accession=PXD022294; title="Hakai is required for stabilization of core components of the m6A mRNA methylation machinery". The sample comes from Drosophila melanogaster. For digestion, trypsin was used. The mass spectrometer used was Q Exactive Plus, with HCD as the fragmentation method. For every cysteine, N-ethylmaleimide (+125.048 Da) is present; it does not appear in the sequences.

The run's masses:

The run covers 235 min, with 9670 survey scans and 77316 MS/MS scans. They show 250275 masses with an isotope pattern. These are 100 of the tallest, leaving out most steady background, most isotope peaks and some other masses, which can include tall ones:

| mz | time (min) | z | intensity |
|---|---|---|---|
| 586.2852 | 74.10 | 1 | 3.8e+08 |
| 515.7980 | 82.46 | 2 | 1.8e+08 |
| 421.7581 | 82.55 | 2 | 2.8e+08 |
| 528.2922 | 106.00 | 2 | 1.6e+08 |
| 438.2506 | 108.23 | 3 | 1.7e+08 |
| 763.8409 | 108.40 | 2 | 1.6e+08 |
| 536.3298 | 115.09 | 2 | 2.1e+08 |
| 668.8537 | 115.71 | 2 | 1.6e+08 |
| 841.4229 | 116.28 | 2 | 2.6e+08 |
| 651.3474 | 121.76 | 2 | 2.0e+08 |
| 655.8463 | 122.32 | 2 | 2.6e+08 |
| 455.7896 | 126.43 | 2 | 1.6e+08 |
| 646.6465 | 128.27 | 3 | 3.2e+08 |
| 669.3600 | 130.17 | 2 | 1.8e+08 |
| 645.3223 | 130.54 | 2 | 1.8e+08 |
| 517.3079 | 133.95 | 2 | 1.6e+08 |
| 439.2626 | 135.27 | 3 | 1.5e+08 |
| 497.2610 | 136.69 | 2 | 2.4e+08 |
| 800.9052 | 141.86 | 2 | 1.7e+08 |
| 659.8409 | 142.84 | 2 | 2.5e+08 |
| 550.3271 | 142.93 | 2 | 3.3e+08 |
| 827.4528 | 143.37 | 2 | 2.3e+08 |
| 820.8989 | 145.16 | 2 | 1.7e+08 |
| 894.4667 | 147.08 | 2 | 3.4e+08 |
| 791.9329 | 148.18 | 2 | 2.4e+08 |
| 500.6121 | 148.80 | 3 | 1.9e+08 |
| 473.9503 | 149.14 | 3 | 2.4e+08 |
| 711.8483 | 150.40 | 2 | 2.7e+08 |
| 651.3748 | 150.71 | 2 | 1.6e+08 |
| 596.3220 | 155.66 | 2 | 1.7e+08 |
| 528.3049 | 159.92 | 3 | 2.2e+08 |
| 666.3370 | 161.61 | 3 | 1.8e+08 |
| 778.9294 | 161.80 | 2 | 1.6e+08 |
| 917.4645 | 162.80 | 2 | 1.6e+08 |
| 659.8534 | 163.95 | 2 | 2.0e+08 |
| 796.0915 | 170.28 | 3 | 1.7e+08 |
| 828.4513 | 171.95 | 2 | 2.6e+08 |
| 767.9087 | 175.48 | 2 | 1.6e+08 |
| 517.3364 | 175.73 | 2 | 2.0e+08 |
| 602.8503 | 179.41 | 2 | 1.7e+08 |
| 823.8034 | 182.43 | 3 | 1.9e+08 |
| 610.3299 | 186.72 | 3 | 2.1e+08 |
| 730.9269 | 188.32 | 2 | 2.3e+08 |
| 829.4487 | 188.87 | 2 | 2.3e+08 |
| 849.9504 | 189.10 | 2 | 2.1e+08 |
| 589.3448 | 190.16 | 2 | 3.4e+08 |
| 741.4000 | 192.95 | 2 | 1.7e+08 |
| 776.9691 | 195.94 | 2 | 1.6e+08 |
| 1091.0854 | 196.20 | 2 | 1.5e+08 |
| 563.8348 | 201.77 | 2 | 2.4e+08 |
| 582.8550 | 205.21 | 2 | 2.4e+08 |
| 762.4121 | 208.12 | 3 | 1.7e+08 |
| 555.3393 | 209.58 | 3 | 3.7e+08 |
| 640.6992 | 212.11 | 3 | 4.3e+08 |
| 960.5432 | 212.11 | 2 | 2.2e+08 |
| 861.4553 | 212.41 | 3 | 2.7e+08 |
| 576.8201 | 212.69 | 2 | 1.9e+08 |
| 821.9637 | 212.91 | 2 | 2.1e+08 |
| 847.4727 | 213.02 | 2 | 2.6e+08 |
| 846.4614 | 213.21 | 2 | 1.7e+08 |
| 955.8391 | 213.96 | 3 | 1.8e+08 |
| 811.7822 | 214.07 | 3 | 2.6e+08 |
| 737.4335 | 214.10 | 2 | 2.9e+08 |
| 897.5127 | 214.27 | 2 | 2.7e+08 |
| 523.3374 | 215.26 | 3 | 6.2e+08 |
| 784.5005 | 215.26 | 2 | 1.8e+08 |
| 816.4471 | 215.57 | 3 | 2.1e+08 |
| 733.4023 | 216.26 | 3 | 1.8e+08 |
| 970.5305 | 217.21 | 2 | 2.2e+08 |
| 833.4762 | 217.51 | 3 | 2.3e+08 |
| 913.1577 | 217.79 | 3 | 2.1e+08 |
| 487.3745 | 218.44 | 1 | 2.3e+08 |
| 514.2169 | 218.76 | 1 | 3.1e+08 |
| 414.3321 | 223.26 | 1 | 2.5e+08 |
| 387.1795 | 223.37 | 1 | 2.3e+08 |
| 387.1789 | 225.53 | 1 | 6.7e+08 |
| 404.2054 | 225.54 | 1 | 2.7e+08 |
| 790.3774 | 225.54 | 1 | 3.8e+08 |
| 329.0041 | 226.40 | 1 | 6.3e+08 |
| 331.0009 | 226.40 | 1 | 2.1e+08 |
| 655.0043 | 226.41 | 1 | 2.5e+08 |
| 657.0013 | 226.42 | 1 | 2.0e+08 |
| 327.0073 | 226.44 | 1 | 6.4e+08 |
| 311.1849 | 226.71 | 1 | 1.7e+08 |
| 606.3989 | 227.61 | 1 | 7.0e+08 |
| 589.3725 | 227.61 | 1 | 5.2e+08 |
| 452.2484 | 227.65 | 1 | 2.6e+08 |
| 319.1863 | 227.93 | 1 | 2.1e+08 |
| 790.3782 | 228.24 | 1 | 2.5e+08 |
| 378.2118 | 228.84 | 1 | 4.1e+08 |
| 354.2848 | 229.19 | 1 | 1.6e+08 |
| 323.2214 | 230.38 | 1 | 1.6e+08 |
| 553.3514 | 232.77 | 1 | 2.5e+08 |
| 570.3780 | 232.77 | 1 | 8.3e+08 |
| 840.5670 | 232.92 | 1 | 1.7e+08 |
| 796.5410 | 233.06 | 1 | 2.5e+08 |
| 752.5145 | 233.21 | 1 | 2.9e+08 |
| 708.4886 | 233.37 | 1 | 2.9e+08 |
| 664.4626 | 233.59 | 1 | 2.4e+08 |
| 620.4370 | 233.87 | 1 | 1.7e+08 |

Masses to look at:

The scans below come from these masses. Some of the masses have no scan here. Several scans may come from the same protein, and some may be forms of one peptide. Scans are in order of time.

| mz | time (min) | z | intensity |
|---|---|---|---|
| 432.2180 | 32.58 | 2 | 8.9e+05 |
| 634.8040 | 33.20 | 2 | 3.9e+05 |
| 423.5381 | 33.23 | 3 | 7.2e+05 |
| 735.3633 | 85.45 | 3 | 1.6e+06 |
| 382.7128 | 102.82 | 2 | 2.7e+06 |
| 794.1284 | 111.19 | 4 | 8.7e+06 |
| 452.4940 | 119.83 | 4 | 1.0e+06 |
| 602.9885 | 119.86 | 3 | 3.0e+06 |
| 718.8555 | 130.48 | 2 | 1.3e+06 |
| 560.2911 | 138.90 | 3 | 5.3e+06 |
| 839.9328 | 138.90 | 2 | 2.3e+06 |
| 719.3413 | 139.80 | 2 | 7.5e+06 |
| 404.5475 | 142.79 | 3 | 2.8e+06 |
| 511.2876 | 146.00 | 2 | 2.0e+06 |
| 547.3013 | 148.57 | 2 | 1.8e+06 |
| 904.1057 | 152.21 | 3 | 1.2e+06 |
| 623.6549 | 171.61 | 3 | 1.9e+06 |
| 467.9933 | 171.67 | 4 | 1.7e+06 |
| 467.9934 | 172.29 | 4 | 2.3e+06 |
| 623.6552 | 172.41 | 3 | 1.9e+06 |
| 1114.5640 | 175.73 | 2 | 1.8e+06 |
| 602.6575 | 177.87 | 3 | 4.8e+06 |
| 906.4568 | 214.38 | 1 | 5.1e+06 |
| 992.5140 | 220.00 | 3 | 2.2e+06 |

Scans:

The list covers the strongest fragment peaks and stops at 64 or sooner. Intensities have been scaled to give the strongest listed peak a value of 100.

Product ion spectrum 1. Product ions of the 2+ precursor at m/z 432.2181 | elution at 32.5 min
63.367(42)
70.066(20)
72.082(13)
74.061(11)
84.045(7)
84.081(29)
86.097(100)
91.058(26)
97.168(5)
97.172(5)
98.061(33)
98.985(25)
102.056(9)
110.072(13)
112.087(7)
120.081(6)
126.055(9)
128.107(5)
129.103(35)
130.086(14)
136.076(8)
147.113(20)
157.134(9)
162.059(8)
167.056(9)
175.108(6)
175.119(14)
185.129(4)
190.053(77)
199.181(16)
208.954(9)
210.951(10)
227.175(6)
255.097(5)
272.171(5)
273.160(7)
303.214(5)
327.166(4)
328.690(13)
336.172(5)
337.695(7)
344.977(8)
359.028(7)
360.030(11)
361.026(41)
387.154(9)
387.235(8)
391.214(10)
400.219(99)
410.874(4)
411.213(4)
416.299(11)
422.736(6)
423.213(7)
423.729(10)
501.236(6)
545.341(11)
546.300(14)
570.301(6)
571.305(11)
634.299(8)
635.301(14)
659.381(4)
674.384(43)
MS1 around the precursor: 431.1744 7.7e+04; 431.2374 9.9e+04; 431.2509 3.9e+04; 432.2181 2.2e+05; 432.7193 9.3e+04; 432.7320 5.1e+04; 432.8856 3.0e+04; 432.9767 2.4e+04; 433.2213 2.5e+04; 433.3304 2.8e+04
Fragment matches: none
Rank 1: none found

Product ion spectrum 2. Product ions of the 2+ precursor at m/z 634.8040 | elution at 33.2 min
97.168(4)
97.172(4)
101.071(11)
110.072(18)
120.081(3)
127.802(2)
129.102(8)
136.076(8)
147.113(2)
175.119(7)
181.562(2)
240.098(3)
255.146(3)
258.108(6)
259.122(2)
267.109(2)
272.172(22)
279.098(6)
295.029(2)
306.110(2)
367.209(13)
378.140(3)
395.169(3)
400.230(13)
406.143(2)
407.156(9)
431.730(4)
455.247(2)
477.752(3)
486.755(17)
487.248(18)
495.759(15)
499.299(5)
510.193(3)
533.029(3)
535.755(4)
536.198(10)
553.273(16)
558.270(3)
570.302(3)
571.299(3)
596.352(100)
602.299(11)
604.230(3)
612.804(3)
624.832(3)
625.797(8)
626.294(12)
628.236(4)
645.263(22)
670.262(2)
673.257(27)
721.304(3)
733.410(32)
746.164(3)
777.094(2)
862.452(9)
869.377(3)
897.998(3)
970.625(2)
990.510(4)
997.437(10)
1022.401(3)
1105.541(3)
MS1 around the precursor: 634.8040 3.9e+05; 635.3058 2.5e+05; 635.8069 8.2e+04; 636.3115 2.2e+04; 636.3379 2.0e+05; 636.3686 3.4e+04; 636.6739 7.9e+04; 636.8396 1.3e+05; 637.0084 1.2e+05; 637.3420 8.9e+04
Fragment matches:
175.119 → y1 +R
272.172 → y2 +P
400.230 → y3 +Q
499.299 → y4 +V
596.352 → y5 +P
733.410 → y6 +H
367.209 → y6++
862.452 → y7 +E
431.730 → y7++
990.510 → y8 +Q
495.759 → y8++
1105.541 → y9 +D
553.273 → y9++
279.098 → b2 +YD
407.156 → b3 +Q
536.198 → b4 +E
673.257 → b5 +H
869.377 → b7 +PV
997.437 → b8 +Q
255.146 → y2-NH3
486.755 → y8-H2O++
487.248 → y8-NH3++
645.263 → a5
625.797 → parent-H2O++
626.294 → parent-NH3++
240.098 → internal QE-H2O
258.108 → internal QE
267.109 → internal EH
395.169 → internal QEH
510.193 → internal DQEH
101.071 → immonium Q
110.072 → immonium H
136.076 → immonium Y
Rank 1: YDQEHPVQPR 99%
Source protein: FI19812p1 (CG5484-RC, H8F4V3)

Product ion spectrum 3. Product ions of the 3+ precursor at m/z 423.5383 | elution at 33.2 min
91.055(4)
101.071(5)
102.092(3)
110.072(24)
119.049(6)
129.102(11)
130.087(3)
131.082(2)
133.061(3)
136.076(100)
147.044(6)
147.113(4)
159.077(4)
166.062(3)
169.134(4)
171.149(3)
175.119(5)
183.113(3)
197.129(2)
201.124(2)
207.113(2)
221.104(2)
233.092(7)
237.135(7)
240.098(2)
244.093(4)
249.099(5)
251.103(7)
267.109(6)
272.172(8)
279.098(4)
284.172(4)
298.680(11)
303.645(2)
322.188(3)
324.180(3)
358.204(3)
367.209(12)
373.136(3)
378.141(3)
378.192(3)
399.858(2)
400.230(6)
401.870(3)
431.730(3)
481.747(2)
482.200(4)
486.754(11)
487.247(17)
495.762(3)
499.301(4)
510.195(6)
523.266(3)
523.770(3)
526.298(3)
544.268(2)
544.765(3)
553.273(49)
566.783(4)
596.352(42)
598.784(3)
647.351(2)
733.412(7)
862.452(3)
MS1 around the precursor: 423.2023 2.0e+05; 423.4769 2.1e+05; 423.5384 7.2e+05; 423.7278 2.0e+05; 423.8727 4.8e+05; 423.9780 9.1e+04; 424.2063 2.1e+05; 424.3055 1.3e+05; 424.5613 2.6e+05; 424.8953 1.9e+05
Same neutral mass as scan 2, in a different charge state and at about the same time. Recurring here: that scan's y4, y5, y6, y6++, y7, y7++, y8++ and y9++.
Fragment matches:
175.119 → y1 +R
272.172 → y2 +P
400.230 → y3 +Q
499.301 → y4 +V
596.352 → y5 +P
298.680 → y5++
733.412 → y6 +H
367.209 → y6++
862.452 → y7 +E
431.730 → y7++
495.762 → y8++ +Q
553.273 → y9++ +D
279.098 → b2 +YD
486.754 → y8-H2O++
487.247 → y8-NH3++
544.268 → y9-H2O++
544.765 → y9-NH3++
251.103 → a2
169.134 → internal PV-CO
197.129 → internal PV
244.093 → internal DQ
249.099 → internal EH-H2O
267.109 → internal EH
373.136 → internal DQE
510.195 → internal DQEH
101.071 → immonium Q
110.072 → immonium H
136.076 → immonium Y
Rank 1: YDQEHPVQPR 99%
Source protein: FI19812p1 (CG5484-RC, H8F4V3)

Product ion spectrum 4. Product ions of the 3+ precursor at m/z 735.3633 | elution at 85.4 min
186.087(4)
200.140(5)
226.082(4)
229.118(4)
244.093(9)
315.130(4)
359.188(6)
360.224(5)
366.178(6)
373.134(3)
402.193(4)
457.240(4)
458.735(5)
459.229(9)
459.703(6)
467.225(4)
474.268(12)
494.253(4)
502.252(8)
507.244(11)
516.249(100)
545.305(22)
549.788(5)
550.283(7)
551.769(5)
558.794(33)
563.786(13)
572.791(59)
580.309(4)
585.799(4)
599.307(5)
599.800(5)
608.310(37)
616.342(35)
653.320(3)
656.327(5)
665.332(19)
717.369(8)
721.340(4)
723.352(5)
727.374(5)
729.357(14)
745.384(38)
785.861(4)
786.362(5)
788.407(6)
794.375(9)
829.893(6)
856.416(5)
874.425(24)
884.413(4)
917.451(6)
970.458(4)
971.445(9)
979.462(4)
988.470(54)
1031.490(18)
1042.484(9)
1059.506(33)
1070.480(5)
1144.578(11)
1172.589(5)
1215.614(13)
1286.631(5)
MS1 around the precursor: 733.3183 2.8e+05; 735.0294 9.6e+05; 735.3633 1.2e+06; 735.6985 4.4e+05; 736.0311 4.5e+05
Fragment matches:
360.224 → y3 +NVK
474.268 → y4 +N
545.305 → y5 +A
616.342 → y6 +A
745.384 → y7 +E
874.425 → y8 +E
988.470 → y9 +N
1059.506 → y10 +A
1172.589 → y11 +L
1286.631 → y12 +N
229.118 → b2 +ID
366.178 → b3 +H
467.225 → b4 +T
580.309 → b5 +L
717.369 → b6 +H
359.188 → b6++
788.407 → b7 +A
917.451 → b8 +E
459.229 → b8++
1031.490 → b9 +N
516.249 → b9++
1144.578 → b10 +L
572.791 → b10++
1215.614 → b11 +A
608.310 → b11++
665.332 → b12++ +N
794.375 → b14++ +EE
829.893 → b15++ +A
979.462 → b18++ +ANN
457.240 → y4-NH3
727.374 → y7-H2O
856.416 → y8-H2O
970.458 → y9-H2O
971.445 → y9-NH3
1042.484 → y10-NH3
507.244 → b9-H2O++
563.786 → b10-H2O++
599.800 → b11-NH3++
656.327 → b12-H2O++
721.340 → b13-NH3++
785.861 → b14-NH3++
729.357 → parent-NH3+++
186.087 → internal AN
226.082 → internal EN-H2O
244.093 → internal EN
315.130 → internal AEN
373.134 → internal NEE
786.362 → b14-NH3++ 13C
Rank 1: IDHTLHAENLANEEAANNVK with an M+1 precursor 90%
Source protein: U5 small nuclear ribonucleoprotein 200 kDa helicase (Brr2, Q9VUV9)

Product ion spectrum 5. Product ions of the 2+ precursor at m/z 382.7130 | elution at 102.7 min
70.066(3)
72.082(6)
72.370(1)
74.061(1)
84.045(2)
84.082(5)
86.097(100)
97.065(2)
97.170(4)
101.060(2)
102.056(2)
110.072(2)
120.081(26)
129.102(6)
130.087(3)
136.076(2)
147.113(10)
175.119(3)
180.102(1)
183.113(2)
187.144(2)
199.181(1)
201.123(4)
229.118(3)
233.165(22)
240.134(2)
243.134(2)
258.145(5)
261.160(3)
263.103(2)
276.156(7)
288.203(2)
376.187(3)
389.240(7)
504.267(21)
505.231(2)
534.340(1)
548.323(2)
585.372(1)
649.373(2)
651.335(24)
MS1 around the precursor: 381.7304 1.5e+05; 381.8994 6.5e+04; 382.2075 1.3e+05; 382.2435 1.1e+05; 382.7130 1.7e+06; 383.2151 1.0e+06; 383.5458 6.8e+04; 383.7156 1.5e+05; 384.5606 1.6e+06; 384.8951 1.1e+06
Fragment matches:
147.113 → y1 +K
651.335 → y6
201.123 → b2 +IS
504.267 → b5 +TTT
129.102 → y1-H2O
130.087 → y1-NH3
183.113 → b2-H2O
74.061 → immonium T
84.082 → immonium K-NH3
86.097 → immonium L/I
Rank 1: ISTTTNK 40%
Source protein: Flapper, isoform A (flap, Q9W294), if the peptide is right

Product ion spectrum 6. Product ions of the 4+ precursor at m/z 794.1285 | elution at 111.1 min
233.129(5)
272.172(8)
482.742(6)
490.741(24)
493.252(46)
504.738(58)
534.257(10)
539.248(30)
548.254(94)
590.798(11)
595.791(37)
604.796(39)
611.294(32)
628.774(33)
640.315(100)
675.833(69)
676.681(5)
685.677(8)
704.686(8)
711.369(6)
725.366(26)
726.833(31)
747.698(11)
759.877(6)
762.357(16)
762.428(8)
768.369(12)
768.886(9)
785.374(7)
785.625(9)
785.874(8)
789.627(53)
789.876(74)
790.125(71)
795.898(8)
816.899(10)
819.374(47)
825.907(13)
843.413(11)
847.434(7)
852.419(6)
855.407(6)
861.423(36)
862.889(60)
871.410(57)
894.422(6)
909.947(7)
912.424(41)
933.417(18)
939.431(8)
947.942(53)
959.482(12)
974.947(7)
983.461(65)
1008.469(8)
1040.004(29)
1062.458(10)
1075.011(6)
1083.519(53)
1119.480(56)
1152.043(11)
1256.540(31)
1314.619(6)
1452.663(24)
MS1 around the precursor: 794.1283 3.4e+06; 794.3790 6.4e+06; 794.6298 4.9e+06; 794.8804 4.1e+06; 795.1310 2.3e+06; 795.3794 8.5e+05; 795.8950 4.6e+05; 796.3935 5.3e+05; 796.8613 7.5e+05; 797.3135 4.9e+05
Fragment matches: none
Rank 1: not identified

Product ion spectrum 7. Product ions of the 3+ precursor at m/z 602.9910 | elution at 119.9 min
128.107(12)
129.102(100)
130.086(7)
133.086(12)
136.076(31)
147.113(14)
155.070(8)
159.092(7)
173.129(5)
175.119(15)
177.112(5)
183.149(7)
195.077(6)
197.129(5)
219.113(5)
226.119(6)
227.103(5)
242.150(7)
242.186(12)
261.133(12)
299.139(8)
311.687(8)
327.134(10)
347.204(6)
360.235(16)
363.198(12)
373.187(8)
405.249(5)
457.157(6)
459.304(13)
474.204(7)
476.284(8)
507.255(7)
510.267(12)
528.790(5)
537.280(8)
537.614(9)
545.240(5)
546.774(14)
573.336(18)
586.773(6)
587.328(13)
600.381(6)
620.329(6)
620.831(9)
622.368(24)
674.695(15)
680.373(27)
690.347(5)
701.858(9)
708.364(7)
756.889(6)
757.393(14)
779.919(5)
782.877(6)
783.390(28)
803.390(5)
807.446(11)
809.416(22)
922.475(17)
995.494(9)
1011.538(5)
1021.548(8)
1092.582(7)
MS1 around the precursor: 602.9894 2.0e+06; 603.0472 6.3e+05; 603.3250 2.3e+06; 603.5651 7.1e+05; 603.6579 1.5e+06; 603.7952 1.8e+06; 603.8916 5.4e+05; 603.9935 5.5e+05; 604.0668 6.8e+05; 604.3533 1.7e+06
Fragment matches:
147.113 → y1 +K
360.235 → y3 +GR
459.304 → y4 +V
622.368 → y5 +Y
311.687 → y5++
347.204 → y6++ +A
807.446 → y7 +N
922.475 → y8 +D
1021.548 → y9 +V
1092.582 → y10 +A
620.329 → y11++ +F
701.858 → y12++ +Y
783.390 → y13++ +Y
242.186 → b2 +LK
405.249 → b3 +Y
129.102 → y1-H2O
130.086 → y1-NH3
474.204 → internal YYF
545.240 → internal YYFA
136.076 → immonium Y
620.831 → y11++ 13C
Rank 1: LKYYFAVDNAYVGRK 99%
Source protein: FI19812p1 (CG5484-RC, H8F4V3)

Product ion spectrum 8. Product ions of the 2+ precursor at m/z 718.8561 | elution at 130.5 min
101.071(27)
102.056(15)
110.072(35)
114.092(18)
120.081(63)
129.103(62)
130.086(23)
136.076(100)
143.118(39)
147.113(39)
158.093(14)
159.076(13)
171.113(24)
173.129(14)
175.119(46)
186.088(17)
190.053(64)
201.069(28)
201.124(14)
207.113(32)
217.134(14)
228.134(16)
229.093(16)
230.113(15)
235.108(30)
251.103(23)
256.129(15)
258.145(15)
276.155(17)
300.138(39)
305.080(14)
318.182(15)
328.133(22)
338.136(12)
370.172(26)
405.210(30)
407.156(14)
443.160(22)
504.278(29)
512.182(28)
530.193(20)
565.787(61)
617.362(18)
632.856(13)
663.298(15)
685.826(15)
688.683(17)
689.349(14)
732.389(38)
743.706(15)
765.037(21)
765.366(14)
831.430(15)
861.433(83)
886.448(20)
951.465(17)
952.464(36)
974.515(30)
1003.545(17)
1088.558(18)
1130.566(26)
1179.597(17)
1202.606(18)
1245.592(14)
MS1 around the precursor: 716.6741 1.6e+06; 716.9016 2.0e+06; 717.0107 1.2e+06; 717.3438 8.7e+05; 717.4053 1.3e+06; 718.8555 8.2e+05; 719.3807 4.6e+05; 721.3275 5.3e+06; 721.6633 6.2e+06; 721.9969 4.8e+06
Fragment matches:
175.119 → y1 +R
405.210 → y3 +TE
504.278 → y4 +V
617.362 → y5 +I
732.389 → y6 +D
861.433 → y7 +E
974.515 → y8 +L
1088.558 → y9 +N
1202.606 → y10 +N
235.108 → b2 +YA
158.093 → y1-NH3
207.113 → a2
102.056 → immonium E
136.076 → immonium Y
Rank 1: YANNLEDIVTER 99%
Source protein: Receptor-type guanylate cyclase Gyc76C (Gyc76C, Q7JQ32)

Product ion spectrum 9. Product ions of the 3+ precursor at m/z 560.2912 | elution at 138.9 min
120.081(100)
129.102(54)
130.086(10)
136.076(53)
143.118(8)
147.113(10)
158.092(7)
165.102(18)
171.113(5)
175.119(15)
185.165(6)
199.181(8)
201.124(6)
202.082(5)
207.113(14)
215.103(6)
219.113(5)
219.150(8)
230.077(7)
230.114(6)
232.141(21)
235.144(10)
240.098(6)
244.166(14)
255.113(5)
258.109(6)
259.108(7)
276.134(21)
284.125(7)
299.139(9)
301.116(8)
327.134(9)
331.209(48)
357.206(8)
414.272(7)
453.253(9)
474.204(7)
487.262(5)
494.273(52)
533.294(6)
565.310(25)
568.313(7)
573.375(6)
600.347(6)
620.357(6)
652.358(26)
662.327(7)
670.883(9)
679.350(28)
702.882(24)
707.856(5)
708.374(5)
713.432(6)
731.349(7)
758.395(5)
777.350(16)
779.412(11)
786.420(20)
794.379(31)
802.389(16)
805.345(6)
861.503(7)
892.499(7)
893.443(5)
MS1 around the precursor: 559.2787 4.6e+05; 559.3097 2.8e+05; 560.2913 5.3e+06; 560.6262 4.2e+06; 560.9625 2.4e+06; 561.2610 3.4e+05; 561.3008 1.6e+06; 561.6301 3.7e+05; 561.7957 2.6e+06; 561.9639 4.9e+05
Against scan 7, this peptide measures about 128.10 Da lighter. Moved by the same mass: that scan's y3 to 232.141 (y2 here), y4 to 331.209 (y3 here), y5 to 494.273 (y4 here), y7 to 679.350 (y6 here), y8 to 794.379 (y7 here).
Fragment matches:
175.119 → y1 +R
232.141 → y2 +G
331.209 → y3 +V
494.273 → y4 +Y
565.310 → y5 +A
679.350 → y6 +N
794.379 → y7 +D
893.443 → y8 +V
568.313 → b4
786.420 → b6 +FA
158.092 → y1-NH3
662.327 → y6-NH3
777.350 → y7-NH3
143.118 → internal AV-CO
171.113 → internal AV
202.082 → internal DN-CO
215.103 → internal VD
219.113 → internal FA
230.077 → internal DN
299.139 → internal YY-CO
301.116 → internal DNA
327.134 → internal YY
474.204 → internal YYF
120.081 → immonium F
136.076 → immonium Y
Rank 1: LKYYFAVDNAYVGR 98%
Source protein: FI19812p1 (CG5484-RC, H8F4V3)

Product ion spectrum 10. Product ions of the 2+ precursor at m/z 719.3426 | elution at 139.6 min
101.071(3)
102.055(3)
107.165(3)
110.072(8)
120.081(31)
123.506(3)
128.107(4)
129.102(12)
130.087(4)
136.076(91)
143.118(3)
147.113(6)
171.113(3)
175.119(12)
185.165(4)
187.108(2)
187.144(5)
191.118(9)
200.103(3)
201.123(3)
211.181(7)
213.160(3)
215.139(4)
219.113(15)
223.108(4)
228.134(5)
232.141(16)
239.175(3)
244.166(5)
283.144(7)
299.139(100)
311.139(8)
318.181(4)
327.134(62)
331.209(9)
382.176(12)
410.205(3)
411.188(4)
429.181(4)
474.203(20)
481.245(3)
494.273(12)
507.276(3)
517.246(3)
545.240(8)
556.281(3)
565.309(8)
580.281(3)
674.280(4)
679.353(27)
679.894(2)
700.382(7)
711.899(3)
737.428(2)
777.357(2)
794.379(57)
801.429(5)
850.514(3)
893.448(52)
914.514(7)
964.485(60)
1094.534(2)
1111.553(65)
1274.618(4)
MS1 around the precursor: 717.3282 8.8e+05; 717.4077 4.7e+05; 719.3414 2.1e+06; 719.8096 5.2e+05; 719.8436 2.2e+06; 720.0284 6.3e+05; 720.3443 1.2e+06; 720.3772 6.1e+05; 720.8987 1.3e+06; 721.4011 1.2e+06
Compared with scan 9, the neutral mass is about 241.18 Da lighter. Recurring here: scan 9's y1, y2, y3, y4, y5, y6, y7 and y8. Shifted by that mass: that scan's b4 to 327.134 (b2 here), b6 to 545.240 (b4 here).
Fragment matches:
175.119 → y1 +R
232.141 → y2 +G
331.209 → y3 +V
494.273 → y4 +Y
565.309 → y5 +A
679.353 → y6 +N
794.379 → y7 +D
893.448 → y8 +V
964.485 → y9 +A
1111.553 → y10 +F
556.281 → y10++
1274.618 → y11 +Y
327.134 → b2 +YY
474.203 → b3 +F
545.240 → b4 +A
777.357 → y7-NH3
1094.534 → y10-NH3
299.139 → a2
517.246 → a4
143.118 → internal AV-CO
171.113 → internal AV
191.118 → internal FA-CO
219.113 → internal FA
283.144 → internal YF-CO
311.139 → internal YF
318.181 → internal FAV
382.176 → internal YFA
481.245 → internal YFAV
120.081 → immonium F
136.076 → immonium Y
Rank 1: YYFAVDNAYVGR 99%
Source protein: FI19812p1 (CG5484-RC, H8F4V3)

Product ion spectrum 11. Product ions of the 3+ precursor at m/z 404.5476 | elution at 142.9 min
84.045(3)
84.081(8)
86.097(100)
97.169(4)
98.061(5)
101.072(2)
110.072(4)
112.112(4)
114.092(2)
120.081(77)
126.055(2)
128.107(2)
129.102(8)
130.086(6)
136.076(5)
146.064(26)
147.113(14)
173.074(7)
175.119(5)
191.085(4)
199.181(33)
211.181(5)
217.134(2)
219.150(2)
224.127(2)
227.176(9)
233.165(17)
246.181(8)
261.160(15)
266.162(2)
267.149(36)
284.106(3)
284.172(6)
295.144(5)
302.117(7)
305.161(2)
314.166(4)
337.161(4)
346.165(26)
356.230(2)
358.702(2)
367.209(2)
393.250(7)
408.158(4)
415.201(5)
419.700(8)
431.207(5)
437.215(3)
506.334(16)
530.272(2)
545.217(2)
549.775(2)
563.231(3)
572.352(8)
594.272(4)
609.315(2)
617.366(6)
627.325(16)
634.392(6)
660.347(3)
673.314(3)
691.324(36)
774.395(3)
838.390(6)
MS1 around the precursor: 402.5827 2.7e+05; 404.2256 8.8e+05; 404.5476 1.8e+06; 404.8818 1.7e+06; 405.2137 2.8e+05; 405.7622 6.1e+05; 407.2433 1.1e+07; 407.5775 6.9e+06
Fragment matches:
147.113 → y1 +K
284.172 → y2 +H
431.207 → y3 +M(ox)
594.272 → y4 +Y
691.324 → y5 +P
346.165 → y5++
838.390 → y6 +F
419.700 → y6++
549.775 → y8++ +LF
227.176 → b2 +LL
129.102 → y1-H2O
130.086 → y1-NH3
266.162 → y2-H2O
367.209 → y3-CH4SO
530.272 → y4-CH4SO
627.325 → y5-CH4SO
314.166 → y5-CH4SO++
774.395 → y6-CH4SO
356.230 → b3-H2O
199.181 → a2
233.165 → internal LF-CO
261.160 → internal LF
267.149 → internal FF-CO
295.144 → internal FF
408.158 → internal PYM(ox)
545.217 → internal PYM(ox)H
84.081 → immonium K-NH3
86.097 → immonium L/I
110.072 → immonium H
120.081 → immonium F
136.076 → immonium Y
Rank 1: LLFFPYM(ox)HK 99%
Source protein: FI19812p1 (CG5484-RC, H8F4V3)

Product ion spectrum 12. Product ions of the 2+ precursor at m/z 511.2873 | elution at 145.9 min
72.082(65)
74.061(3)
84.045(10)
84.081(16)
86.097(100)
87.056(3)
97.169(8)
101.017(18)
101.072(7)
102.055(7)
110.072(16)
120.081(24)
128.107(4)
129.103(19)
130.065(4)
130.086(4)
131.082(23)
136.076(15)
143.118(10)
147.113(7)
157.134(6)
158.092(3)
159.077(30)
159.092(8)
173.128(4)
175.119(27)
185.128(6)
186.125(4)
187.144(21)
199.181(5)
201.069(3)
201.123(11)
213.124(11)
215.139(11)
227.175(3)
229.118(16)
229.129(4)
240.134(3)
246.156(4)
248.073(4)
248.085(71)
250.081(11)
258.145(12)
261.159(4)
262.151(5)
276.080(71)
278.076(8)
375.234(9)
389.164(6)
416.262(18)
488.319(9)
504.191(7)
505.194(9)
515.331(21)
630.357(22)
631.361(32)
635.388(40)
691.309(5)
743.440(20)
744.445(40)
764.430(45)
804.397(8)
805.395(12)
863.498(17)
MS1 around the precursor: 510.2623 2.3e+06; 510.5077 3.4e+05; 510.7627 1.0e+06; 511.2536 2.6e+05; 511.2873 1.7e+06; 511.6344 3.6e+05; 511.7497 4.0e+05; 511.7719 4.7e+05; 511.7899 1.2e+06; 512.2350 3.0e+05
Fragment matches:
175.119 → y1 +R
262.151 → y2 +S
375.234 → y3 +L
488.319 → y4 +L
635.388 → y5 +F
764.430 → y6 +E
863.498 → y7 +V
159.077 → b2 +SA
258.145 → b3 +V
158.092 → y1-NH3
240.134 → b3-H2O
131.082 → a2
72.082 → immonium V
84.045 → immonium E-H2O
86.097 → immonium L/I
102.055 → immonium E
120.081 → immonium F
Rank 1: SAVEFLLSR 99%
Source protein: D12 (D12, Q9VLL1)

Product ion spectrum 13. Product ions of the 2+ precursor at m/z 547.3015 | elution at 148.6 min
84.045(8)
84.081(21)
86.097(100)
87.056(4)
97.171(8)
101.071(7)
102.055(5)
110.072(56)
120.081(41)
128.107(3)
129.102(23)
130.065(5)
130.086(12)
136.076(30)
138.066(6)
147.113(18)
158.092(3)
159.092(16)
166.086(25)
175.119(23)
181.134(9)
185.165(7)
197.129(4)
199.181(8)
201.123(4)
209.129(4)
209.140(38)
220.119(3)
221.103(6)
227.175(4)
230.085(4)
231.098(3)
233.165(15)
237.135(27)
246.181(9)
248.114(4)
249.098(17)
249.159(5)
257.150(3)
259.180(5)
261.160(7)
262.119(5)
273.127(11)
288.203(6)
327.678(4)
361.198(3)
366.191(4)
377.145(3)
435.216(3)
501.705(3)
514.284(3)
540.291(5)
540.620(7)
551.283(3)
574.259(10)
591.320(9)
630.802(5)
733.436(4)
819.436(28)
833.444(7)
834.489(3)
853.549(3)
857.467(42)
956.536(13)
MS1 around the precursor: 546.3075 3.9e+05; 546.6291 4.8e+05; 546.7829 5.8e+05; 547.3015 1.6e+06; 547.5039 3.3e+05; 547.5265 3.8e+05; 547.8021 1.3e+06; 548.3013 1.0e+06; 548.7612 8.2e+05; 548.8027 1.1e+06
Fragment matches:
175.119 → y1 +R
288.203 → y2 +L
857.467 → y6
956.536 → y7 +V
237.135 → b2 +HV
158.092 → y1-NH3
366.191 → b3-H2O
209.140 → a2
233.165 → internal FL-CO
261.160 → internal FL
84.045 → immonium Q-NH3
86.097 → immonium L/I
101.071 → immonium Q
110.072 → immonium H
120.081 → immonium F
Rank 1: HVFQFFLR 98%
Source protein: Anoctamin (subdued, A0A0B4JCY1)

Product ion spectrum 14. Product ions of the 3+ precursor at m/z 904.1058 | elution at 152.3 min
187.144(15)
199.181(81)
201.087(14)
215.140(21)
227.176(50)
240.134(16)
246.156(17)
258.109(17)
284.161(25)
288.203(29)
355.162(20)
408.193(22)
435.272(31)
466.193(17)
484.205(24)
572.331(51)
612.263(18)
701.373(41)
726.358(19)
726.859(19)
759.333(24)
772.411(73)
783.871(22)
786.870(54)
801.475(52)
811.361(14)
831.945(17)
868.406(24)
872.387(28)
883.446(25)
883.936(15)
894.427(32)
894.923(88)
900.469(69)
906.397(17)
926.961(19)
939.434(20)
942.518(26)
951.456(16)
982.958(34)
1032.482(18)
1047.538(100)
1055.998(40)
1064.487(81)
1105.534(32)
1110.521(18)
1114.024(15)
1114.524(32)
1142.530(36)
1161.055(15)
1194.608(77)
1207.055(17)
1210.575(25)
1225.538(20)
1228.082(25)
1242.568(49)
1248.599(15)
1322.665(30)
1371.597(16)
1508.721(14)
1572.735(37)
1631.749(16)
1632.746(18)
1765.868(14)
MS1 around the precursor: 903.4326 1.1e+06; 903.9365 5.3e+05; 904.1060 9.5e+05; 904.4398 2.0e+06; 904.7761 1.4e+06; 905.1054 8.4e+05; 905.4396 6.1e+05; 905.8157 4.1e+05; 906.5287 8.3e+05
Fragment matches:
811.361 → y7
1110.521 → y10 +GEI
1225.538 → y11 +D
1572.735 → y14 +PLH
786.870 → y14++
868.406 → y15++ +Y
939.434 → y17++ +AA
982.958 → y18++ +S
1064.487 → y19++ +Y
1114.024 → y20++ +V
1142.530 → y21++ +G
1207.055 → y22++ +E
1242.568 → y23++ +A
227.176 → b2 +LI
894.923 → y16-H2O++
1032.482 → y19-CH4SO++
1210.575 → y23-CH4SO++
199.181 → a2
258.109 → internal AEG
1114.524 → y20++ 13C
Rank 1: LIAEGVYSAAYPLHDGEITETGTM(ox)R 99%
Source protein: Anoctamin (subdued, A0A0B4JCY1)

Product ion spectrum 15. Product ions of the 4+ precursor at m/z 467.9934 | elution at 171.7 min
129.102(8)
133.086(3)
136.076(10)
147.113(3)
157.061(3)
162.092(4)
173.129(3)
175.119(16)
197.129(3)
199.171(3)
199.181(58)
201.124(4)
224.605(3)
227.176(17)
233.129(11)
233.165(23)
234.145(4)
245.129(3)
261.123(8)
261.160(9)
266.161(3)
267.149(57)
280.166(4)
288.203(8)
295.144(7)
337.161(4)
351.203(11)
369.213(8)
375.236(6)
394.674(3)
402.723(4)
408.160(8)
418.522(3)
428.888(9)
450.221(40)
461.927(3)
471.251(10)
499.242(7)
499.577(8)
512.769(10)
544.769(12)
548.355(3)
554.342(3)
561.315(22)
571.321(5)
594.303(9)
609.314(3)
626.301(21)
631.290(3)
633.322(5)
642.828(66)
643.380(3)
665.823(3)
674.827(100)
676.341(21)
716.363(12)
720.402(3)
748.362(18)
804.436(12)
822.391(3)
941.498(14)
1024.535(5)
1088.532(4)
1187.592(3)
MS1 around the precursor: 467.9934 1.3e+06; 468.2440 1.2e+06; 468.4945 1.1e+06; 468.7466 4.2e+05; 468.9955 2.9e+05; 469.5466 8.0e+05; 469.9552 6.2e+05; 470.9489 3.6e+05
Compared with scan 11, the neutral mass is about 657.32 Da heavier. Recurring here: that scan's b2. Moved by the same mass, divided by the ion's charge: that scan's y1 to 804.436 (y6 here), y2 to 941.498 (y7 here), y3 to 1088.532 (y8 here), y5++ to 674.827 (y10++ here), y6++ to 748.362 (y11++ here).
Fragment matches:
175.119 → y1 +R
288.203 → y2 +L
375.236 → y3 +S
561.315 → y4 +W
676.341 → y5 +D
804.436 → y6 +K
402.723 → y6++
941.498 → y7 +H
471.251 → y7++
1088.532 → y8 +M(ox)
544.769 → y8++
626.301 → y9++ +Y
674.827 → y10++ +P
450.221 → y10+++
748.362 → y11++ +F
499.242 → y11+++
227.176 → b2 +LL
1024.535 → y8-CH4SO
512.769 → y8-CH4SO++
1187.592 → y9-CH4SO
594.303 → y9-CH4SO++
642.828 → y10-CH4SO++
665.823 → y10-H2O++
716.363 → y11-CH4SO++
199.181 → a2
173.129 → internal SL-CO
201.124 → internal SL
233.129 → internal PY-CO
233.165 → internal LF-CO
245.129 → internal FP
261.123 → internal PY
261.160 → internal LF
266.161 → internal HK
267.149 → internal FF-CO
295.144 → internal FF
408.160 → internal PYM(ox)
136.076 → immonium Y
499.577 → y11+++ 13C
Rank 1: LLFFPYM(ox)HKDWSLR 99%
Source protein: FI19812p1 (CG5484-RC, H8F4V3)

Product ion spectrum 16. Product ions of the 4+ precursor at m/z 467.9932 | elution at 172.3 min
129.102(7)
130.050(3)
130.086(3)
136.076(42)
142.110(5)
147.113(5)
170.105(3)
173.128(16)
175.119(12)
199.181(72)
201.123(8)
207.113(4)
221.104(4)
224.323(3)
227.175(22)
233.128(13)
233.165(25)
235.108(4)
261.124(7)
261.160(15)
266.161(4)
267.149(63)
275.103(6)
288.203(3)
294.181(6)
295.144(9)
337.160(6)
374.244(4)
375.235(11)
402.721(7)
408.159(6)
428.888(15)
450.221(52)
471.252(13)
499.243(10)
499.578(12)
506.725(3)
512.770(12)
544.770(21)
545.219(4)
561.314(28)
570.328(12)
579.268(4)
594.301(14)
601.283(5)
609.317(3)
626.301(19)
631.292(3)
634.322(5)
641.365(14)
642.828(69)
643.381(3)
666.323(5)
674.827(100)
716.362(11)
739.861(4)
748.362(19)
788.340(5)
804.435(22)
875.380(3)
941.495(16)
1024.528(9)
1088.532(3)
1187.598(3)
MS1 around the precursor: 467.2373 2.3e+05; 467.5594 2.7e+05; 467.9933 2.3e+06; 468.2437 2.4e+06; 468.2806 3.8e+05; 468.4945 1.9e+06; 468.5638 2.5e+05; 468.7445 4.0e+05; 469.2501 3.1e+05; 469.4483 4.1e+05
The same precursor as scan 15. Shared peaks include that scan's y7++, y8, y8++, y9++, y10++, y10+++, y11++ and y11+++.
Fragment matches:
175.119 → y1 +R
288.203 → y2 +L
375.235 → y3 +S
561.314 → y4 +W
804.435 → y6 +KD
402.721 → y6++
941.495 → y7 +H
471.252 → y7++
1088.532 → y8 +M(ox)
544.770 → y8++
626.301 → y9++ +Y
674.827 → y10++ +P
450.221 → y10+++
748.362 → y11++ +F
499.243 → y11+++
227.175 → b2 +LL
374.244 → b3 +F
1024.528 → y8-CH4SO
512.770 → y8-CH4SO++
1187.598 → y9-CH4SO
594.301 → y9-CH4SO++
642.828 → y10-CH4SO++
716.362 → y11-CH4SO++
199.181 → a2
173.128 → internal SL-CO
201.123 → internal SL
233.128 → internal PY-CO
233.165 → internal LF-CO
261.124 → internal PY
261.160 → internal LF
266.161 → internal HK
267.149 → internal FF-CO
295.144 → internal FF
408.159 → internal PYM(ox)
545.219 → internal PYM(ox)H
788.340 → internal PYM(ox)HKD
136.076 → immonium Y
499.578 → y11+++ 13C
Rank 1: LLFFPYM(ox)HKDWSLR 99%
Source protein: FI19812p1 (CG5484-RC, H8F4V3)

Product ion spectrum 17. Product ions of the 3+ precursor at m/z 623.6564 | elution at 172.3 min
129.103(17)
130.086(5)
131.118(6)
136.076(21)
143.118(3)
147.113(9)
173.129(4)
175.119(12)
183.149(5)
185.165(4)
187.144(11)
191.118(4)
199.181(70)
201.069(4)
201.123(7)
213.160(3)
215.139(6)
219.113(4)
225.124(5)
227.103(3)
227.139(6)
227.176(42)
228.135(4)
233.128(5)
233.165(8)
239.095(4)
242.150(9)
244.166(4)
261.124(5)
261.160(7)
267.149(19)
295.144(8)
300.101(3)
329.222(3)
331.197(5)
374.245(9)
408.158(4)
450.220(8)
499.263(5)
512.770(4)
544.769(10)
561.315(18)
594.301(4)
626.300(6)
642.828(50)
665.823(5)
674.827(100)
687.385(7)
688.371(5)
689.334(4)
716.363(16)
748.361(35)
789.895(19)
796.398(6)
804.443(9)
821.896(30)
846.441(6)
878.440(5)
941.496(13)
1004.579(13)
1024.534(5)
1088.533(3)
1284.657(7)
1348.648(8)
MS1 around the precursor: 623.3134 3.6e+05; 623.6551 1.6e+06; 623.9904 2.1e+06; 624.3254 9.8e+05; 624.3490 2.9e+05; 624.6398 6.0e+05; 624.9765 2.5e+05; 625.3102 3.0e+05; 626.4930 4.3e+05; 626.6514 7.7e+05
Same neutral mass as scan 15, in a different charge state. Shared peaks include that scan's y4, y6, y7, y8, y8++, y9++, y10++ and y11++.
Fragment matches:
175.119 → y1 +R
561.315 → y4 +WSL
804.443 → y6 +KD
941.496 → y7 +H
1088.533 → y8 +M(ox)
544.769 → y8++
626.300 → y9++ +Y
1348.648 → y10 +P
674.827 → y10++
748.361 → y11++ +F
821.896 → y12++ +F
878.440 → y13++ +L
227.176 → b2 +LL
374.245 → b3 +F
1024.534 → y8-CH4SO
512.770 → y8-CH4SO++
594.301 → y9-CH4SO++
1284.657 → y10-CH4SO
642.828 → y10-CH4SO++
665.823 → y10-H2O++
716.363 → y11-CH4SO++
789.895 → y12-CH4SO++
846.441 → y13-CH4SO++
199.181 → a2
173.129 → internal SL-CO
201.123 → internal SL
233.128 → internal PY-CO
233.165 → internal LF-CO
261.124 → internal PY
261.160 → internal LF
267.149 → internal FF-CO
295.144 → internal FF
408.158 → internal PYM(ox)
136.076 → immonium Y
Rank 1: LLFFPYM(ox)HKDWSLR 99%
Source protein: FI19812p1 (CG5484-RC, H8F4V3)

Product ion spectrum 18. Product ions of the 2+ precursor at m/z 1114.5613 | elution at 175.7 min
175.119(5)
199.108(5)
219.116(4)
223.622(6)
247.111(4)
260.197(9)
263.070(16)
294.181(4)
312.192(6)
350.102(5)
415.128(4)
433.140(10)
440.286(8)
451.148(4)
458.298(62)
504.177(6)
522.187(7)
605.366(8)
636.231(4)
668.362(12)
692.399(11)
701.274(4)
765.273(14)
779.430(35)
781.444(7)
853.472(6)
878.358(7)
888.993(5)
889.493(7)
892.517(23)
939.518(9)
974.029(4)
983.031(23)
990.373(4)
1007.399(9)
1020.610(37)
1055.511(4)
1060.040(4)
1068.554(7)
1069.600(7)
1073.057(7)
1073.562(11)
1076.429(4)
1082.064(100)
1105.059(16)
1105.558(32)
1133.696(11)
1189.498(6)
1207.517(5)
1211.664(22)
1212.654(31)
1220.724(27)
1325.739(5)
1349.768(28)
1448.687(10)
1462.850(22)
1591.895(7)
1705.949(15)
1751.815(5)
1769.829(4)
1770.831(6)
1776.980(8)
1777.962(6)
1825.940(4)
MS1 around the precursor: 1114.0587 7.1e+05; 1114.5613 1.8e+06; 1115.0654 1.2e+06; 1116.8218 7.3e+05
Fragment matches: none
Rank 1: no peptide assigned

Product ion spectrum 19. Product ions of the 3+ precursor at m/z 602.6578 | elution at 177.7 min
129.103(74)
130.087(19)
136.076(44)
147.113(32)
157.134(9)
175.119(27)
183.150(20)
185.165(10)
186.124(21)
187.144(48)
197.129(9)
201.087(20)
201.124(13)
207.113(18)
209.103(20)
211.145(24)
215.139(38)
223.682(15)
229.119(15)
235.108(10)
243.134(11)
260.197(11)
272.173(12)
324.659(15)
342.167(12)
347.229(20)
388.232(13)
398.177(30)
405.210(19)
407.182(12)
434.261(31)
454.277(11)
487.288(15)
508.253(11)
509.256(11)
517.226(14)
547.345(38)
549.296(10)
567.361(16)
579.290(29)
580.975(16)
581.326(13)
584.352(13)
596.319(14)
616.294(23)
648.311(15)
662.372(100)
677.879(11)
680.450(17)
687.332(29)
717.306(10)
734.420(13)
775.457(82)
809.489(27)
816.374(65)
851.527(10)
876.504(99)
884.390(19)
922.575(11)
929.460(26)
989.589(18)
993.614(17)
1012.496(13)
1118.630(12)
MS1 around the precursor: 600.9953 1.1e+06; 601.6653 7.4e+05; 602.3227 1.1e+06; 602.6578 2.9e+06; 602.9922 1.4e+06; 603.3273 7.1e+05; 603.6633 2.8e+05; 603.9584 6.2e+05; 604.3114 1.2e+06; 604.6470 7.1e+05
Fragment matches:
147.113 → y1 +K
454.277 → y4 +HAV
567.361 → y5 +L
680.450 → y6 +L
809.489 → y7 +E
922.575 → y8 +L
993.614 → y9 +A
209.103 → b2 +HA
508.253 → b5 +GEI
579.290 → b6 +A
407.182 → b8++ +SM(ox)
884.390 → b9 +A
129.103 → y1-H2O
130.087 → y1-NH3
648.311 → b7-H2O
324.659 → b7-H2O++
398.177 → b8-H2O++
581.326 → parent-CH4SO+++
Rank 1: HAGEIASM(ox)ALELLHAVK 99%
Source protein: Receptor-type guanylate cyclase Gyc76C (Gyc76C, Q7JQ32)
Likely also present: GKDSEVAELTIDLSSLK/3 at m/z 602.32, with b2 186.124, y2 260.197, y3 347.229, y4 434.261, b5 517.226, y5 547.345, b6 616.294, y6 662.372, b7 687.332, y7 775.457, b8 816.374, y8 876.504, b9 929.460, y9 989.589, y10 1118.630

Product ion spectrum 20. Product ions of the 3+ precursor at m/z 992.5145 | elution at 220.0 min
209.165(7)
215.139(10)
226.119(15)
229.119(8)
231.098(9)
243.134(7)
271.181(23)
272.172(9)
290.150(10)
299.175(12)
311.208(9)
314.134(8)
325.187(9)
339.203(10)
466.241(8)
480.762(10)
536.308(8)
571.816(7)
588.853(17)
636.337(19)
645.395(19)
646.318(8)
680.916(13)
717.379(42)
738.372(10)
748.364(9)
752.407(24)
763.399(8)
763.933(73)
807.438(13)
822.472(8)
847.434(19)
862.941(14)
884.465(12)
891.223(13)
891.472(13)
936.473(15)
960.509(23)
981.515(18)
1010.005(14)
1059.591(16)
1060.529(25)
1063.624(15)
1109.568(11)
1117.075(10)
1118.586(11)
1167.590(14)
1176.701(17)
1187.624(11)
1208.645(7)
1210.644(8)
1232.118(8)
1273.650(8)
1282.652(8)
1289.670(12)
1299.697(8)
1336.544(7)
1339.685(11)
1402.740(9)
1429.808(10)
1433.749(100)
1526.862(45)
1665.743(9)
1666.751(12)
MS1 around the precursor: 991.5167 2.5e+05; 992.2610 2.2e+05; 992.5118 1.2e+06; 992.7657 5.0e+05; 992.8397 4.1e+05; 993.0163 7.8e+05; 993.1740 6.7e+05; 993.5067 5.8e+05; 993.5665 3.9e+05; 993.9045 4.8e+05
Fragment matches: none
Rank 1: no reliable match

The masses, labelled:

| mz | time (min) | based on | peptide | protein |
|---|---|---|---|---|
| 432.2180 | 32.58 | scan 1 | unlabelled | - |
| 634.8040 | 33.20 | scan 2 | YDQEHPVQPR | FI19812p1 (H8F4V3) |
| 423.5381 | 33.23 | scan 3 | YDQEHPVQPR | FI19812p1 (H8F4V3) |
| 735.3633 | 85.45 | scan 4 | IDHTLHAENLANEEAANNVK with an M+1 precursor | Brr2 |
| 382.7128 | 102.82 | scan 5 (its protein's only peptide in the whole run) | ISTTTNK (only a guess) | flap, if the peptide is right (rests on one peptide) |
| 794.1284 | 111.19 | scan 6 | unlabelled | - |
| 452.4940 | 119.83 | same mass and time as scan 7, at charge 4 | LKYYFAVDNAYVGRK | FI19812p1 (H8F4V3) |
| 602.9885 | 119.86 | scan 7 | LKYYFAVDNAYVGRK | FI19812p1 (H8F4V3) |
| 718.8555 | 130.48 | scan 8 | YANNLEDIVTER | Gyc76C |
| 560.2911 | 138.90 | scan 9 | LKYYFAVDNAYVGR | FI19812p1 (H8F4V3) |
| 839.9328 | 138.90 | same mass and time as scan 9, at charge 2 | LKYYFAVDNAYVGR | FI19812p1 (H8F4V3) |
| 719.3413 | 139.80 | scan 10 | YYFAVDNAYVGR | FI19812p1 (H8F4V3) |
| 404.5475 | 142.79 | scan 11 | LLFFPYM(ox)HK | FI19812p1 (H8F4V3) |
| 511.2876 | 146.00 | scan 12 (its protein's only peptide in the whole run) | SAVEFLLSR | D12 (rests on one peptide) |
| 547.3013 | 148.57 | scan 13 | HVFQFFLR | subdued |
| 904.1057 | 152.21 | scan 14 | LIAEGVYSAAYPLHDGEITETGTM(ox)R | subdued |
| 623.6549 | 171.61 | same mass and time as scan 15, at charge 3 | LLFFPYM(ox)HKDWSLR | FI19812p1 (H8F4V3) |
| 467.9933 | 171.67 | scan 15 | LLFFPYM(ox)HKDWSLR | FI19812p1 (H8F4V3) |
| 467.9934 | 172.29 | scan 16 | LLFFPYM(ox)HKDWSLR | FI19812p1 (H8F4V3) |
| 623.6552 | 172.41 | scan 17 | LLFFPYM(ox)HKDWSLR | FI19812p1 (H8F4V3) |
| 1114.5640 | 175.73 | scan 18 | unlabelled | - |
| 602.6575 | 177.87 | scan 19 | HAGEIASM(ox)ALELLHAVK | Gyc76C |
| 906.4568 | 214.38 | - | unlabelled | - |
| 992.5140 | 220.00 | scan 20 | unlabelled | - |

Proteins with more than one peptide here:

- Scans 2, 3, 7, 9, 10, 11, 15, 16 and 17: 6 peptides of FI19812p1 (CG5484-RC, H8F4V3). These scans cover residues 174-188 and 191-214 of its 405 residues.
- Scans 8 and 19: 2 peptides of Receptor-type guanylate cyclase Gyc76C (Gyc76C, Q7JQ32). These scans cover residues 843-854 and 961-977 of its 1525 residues.
- Scans 13 and 14: 2 peptides of Anoctamin (subdued, A0A0B4JCY1). These scans cover residues 309-316 and 385-409 of its 1099 residues.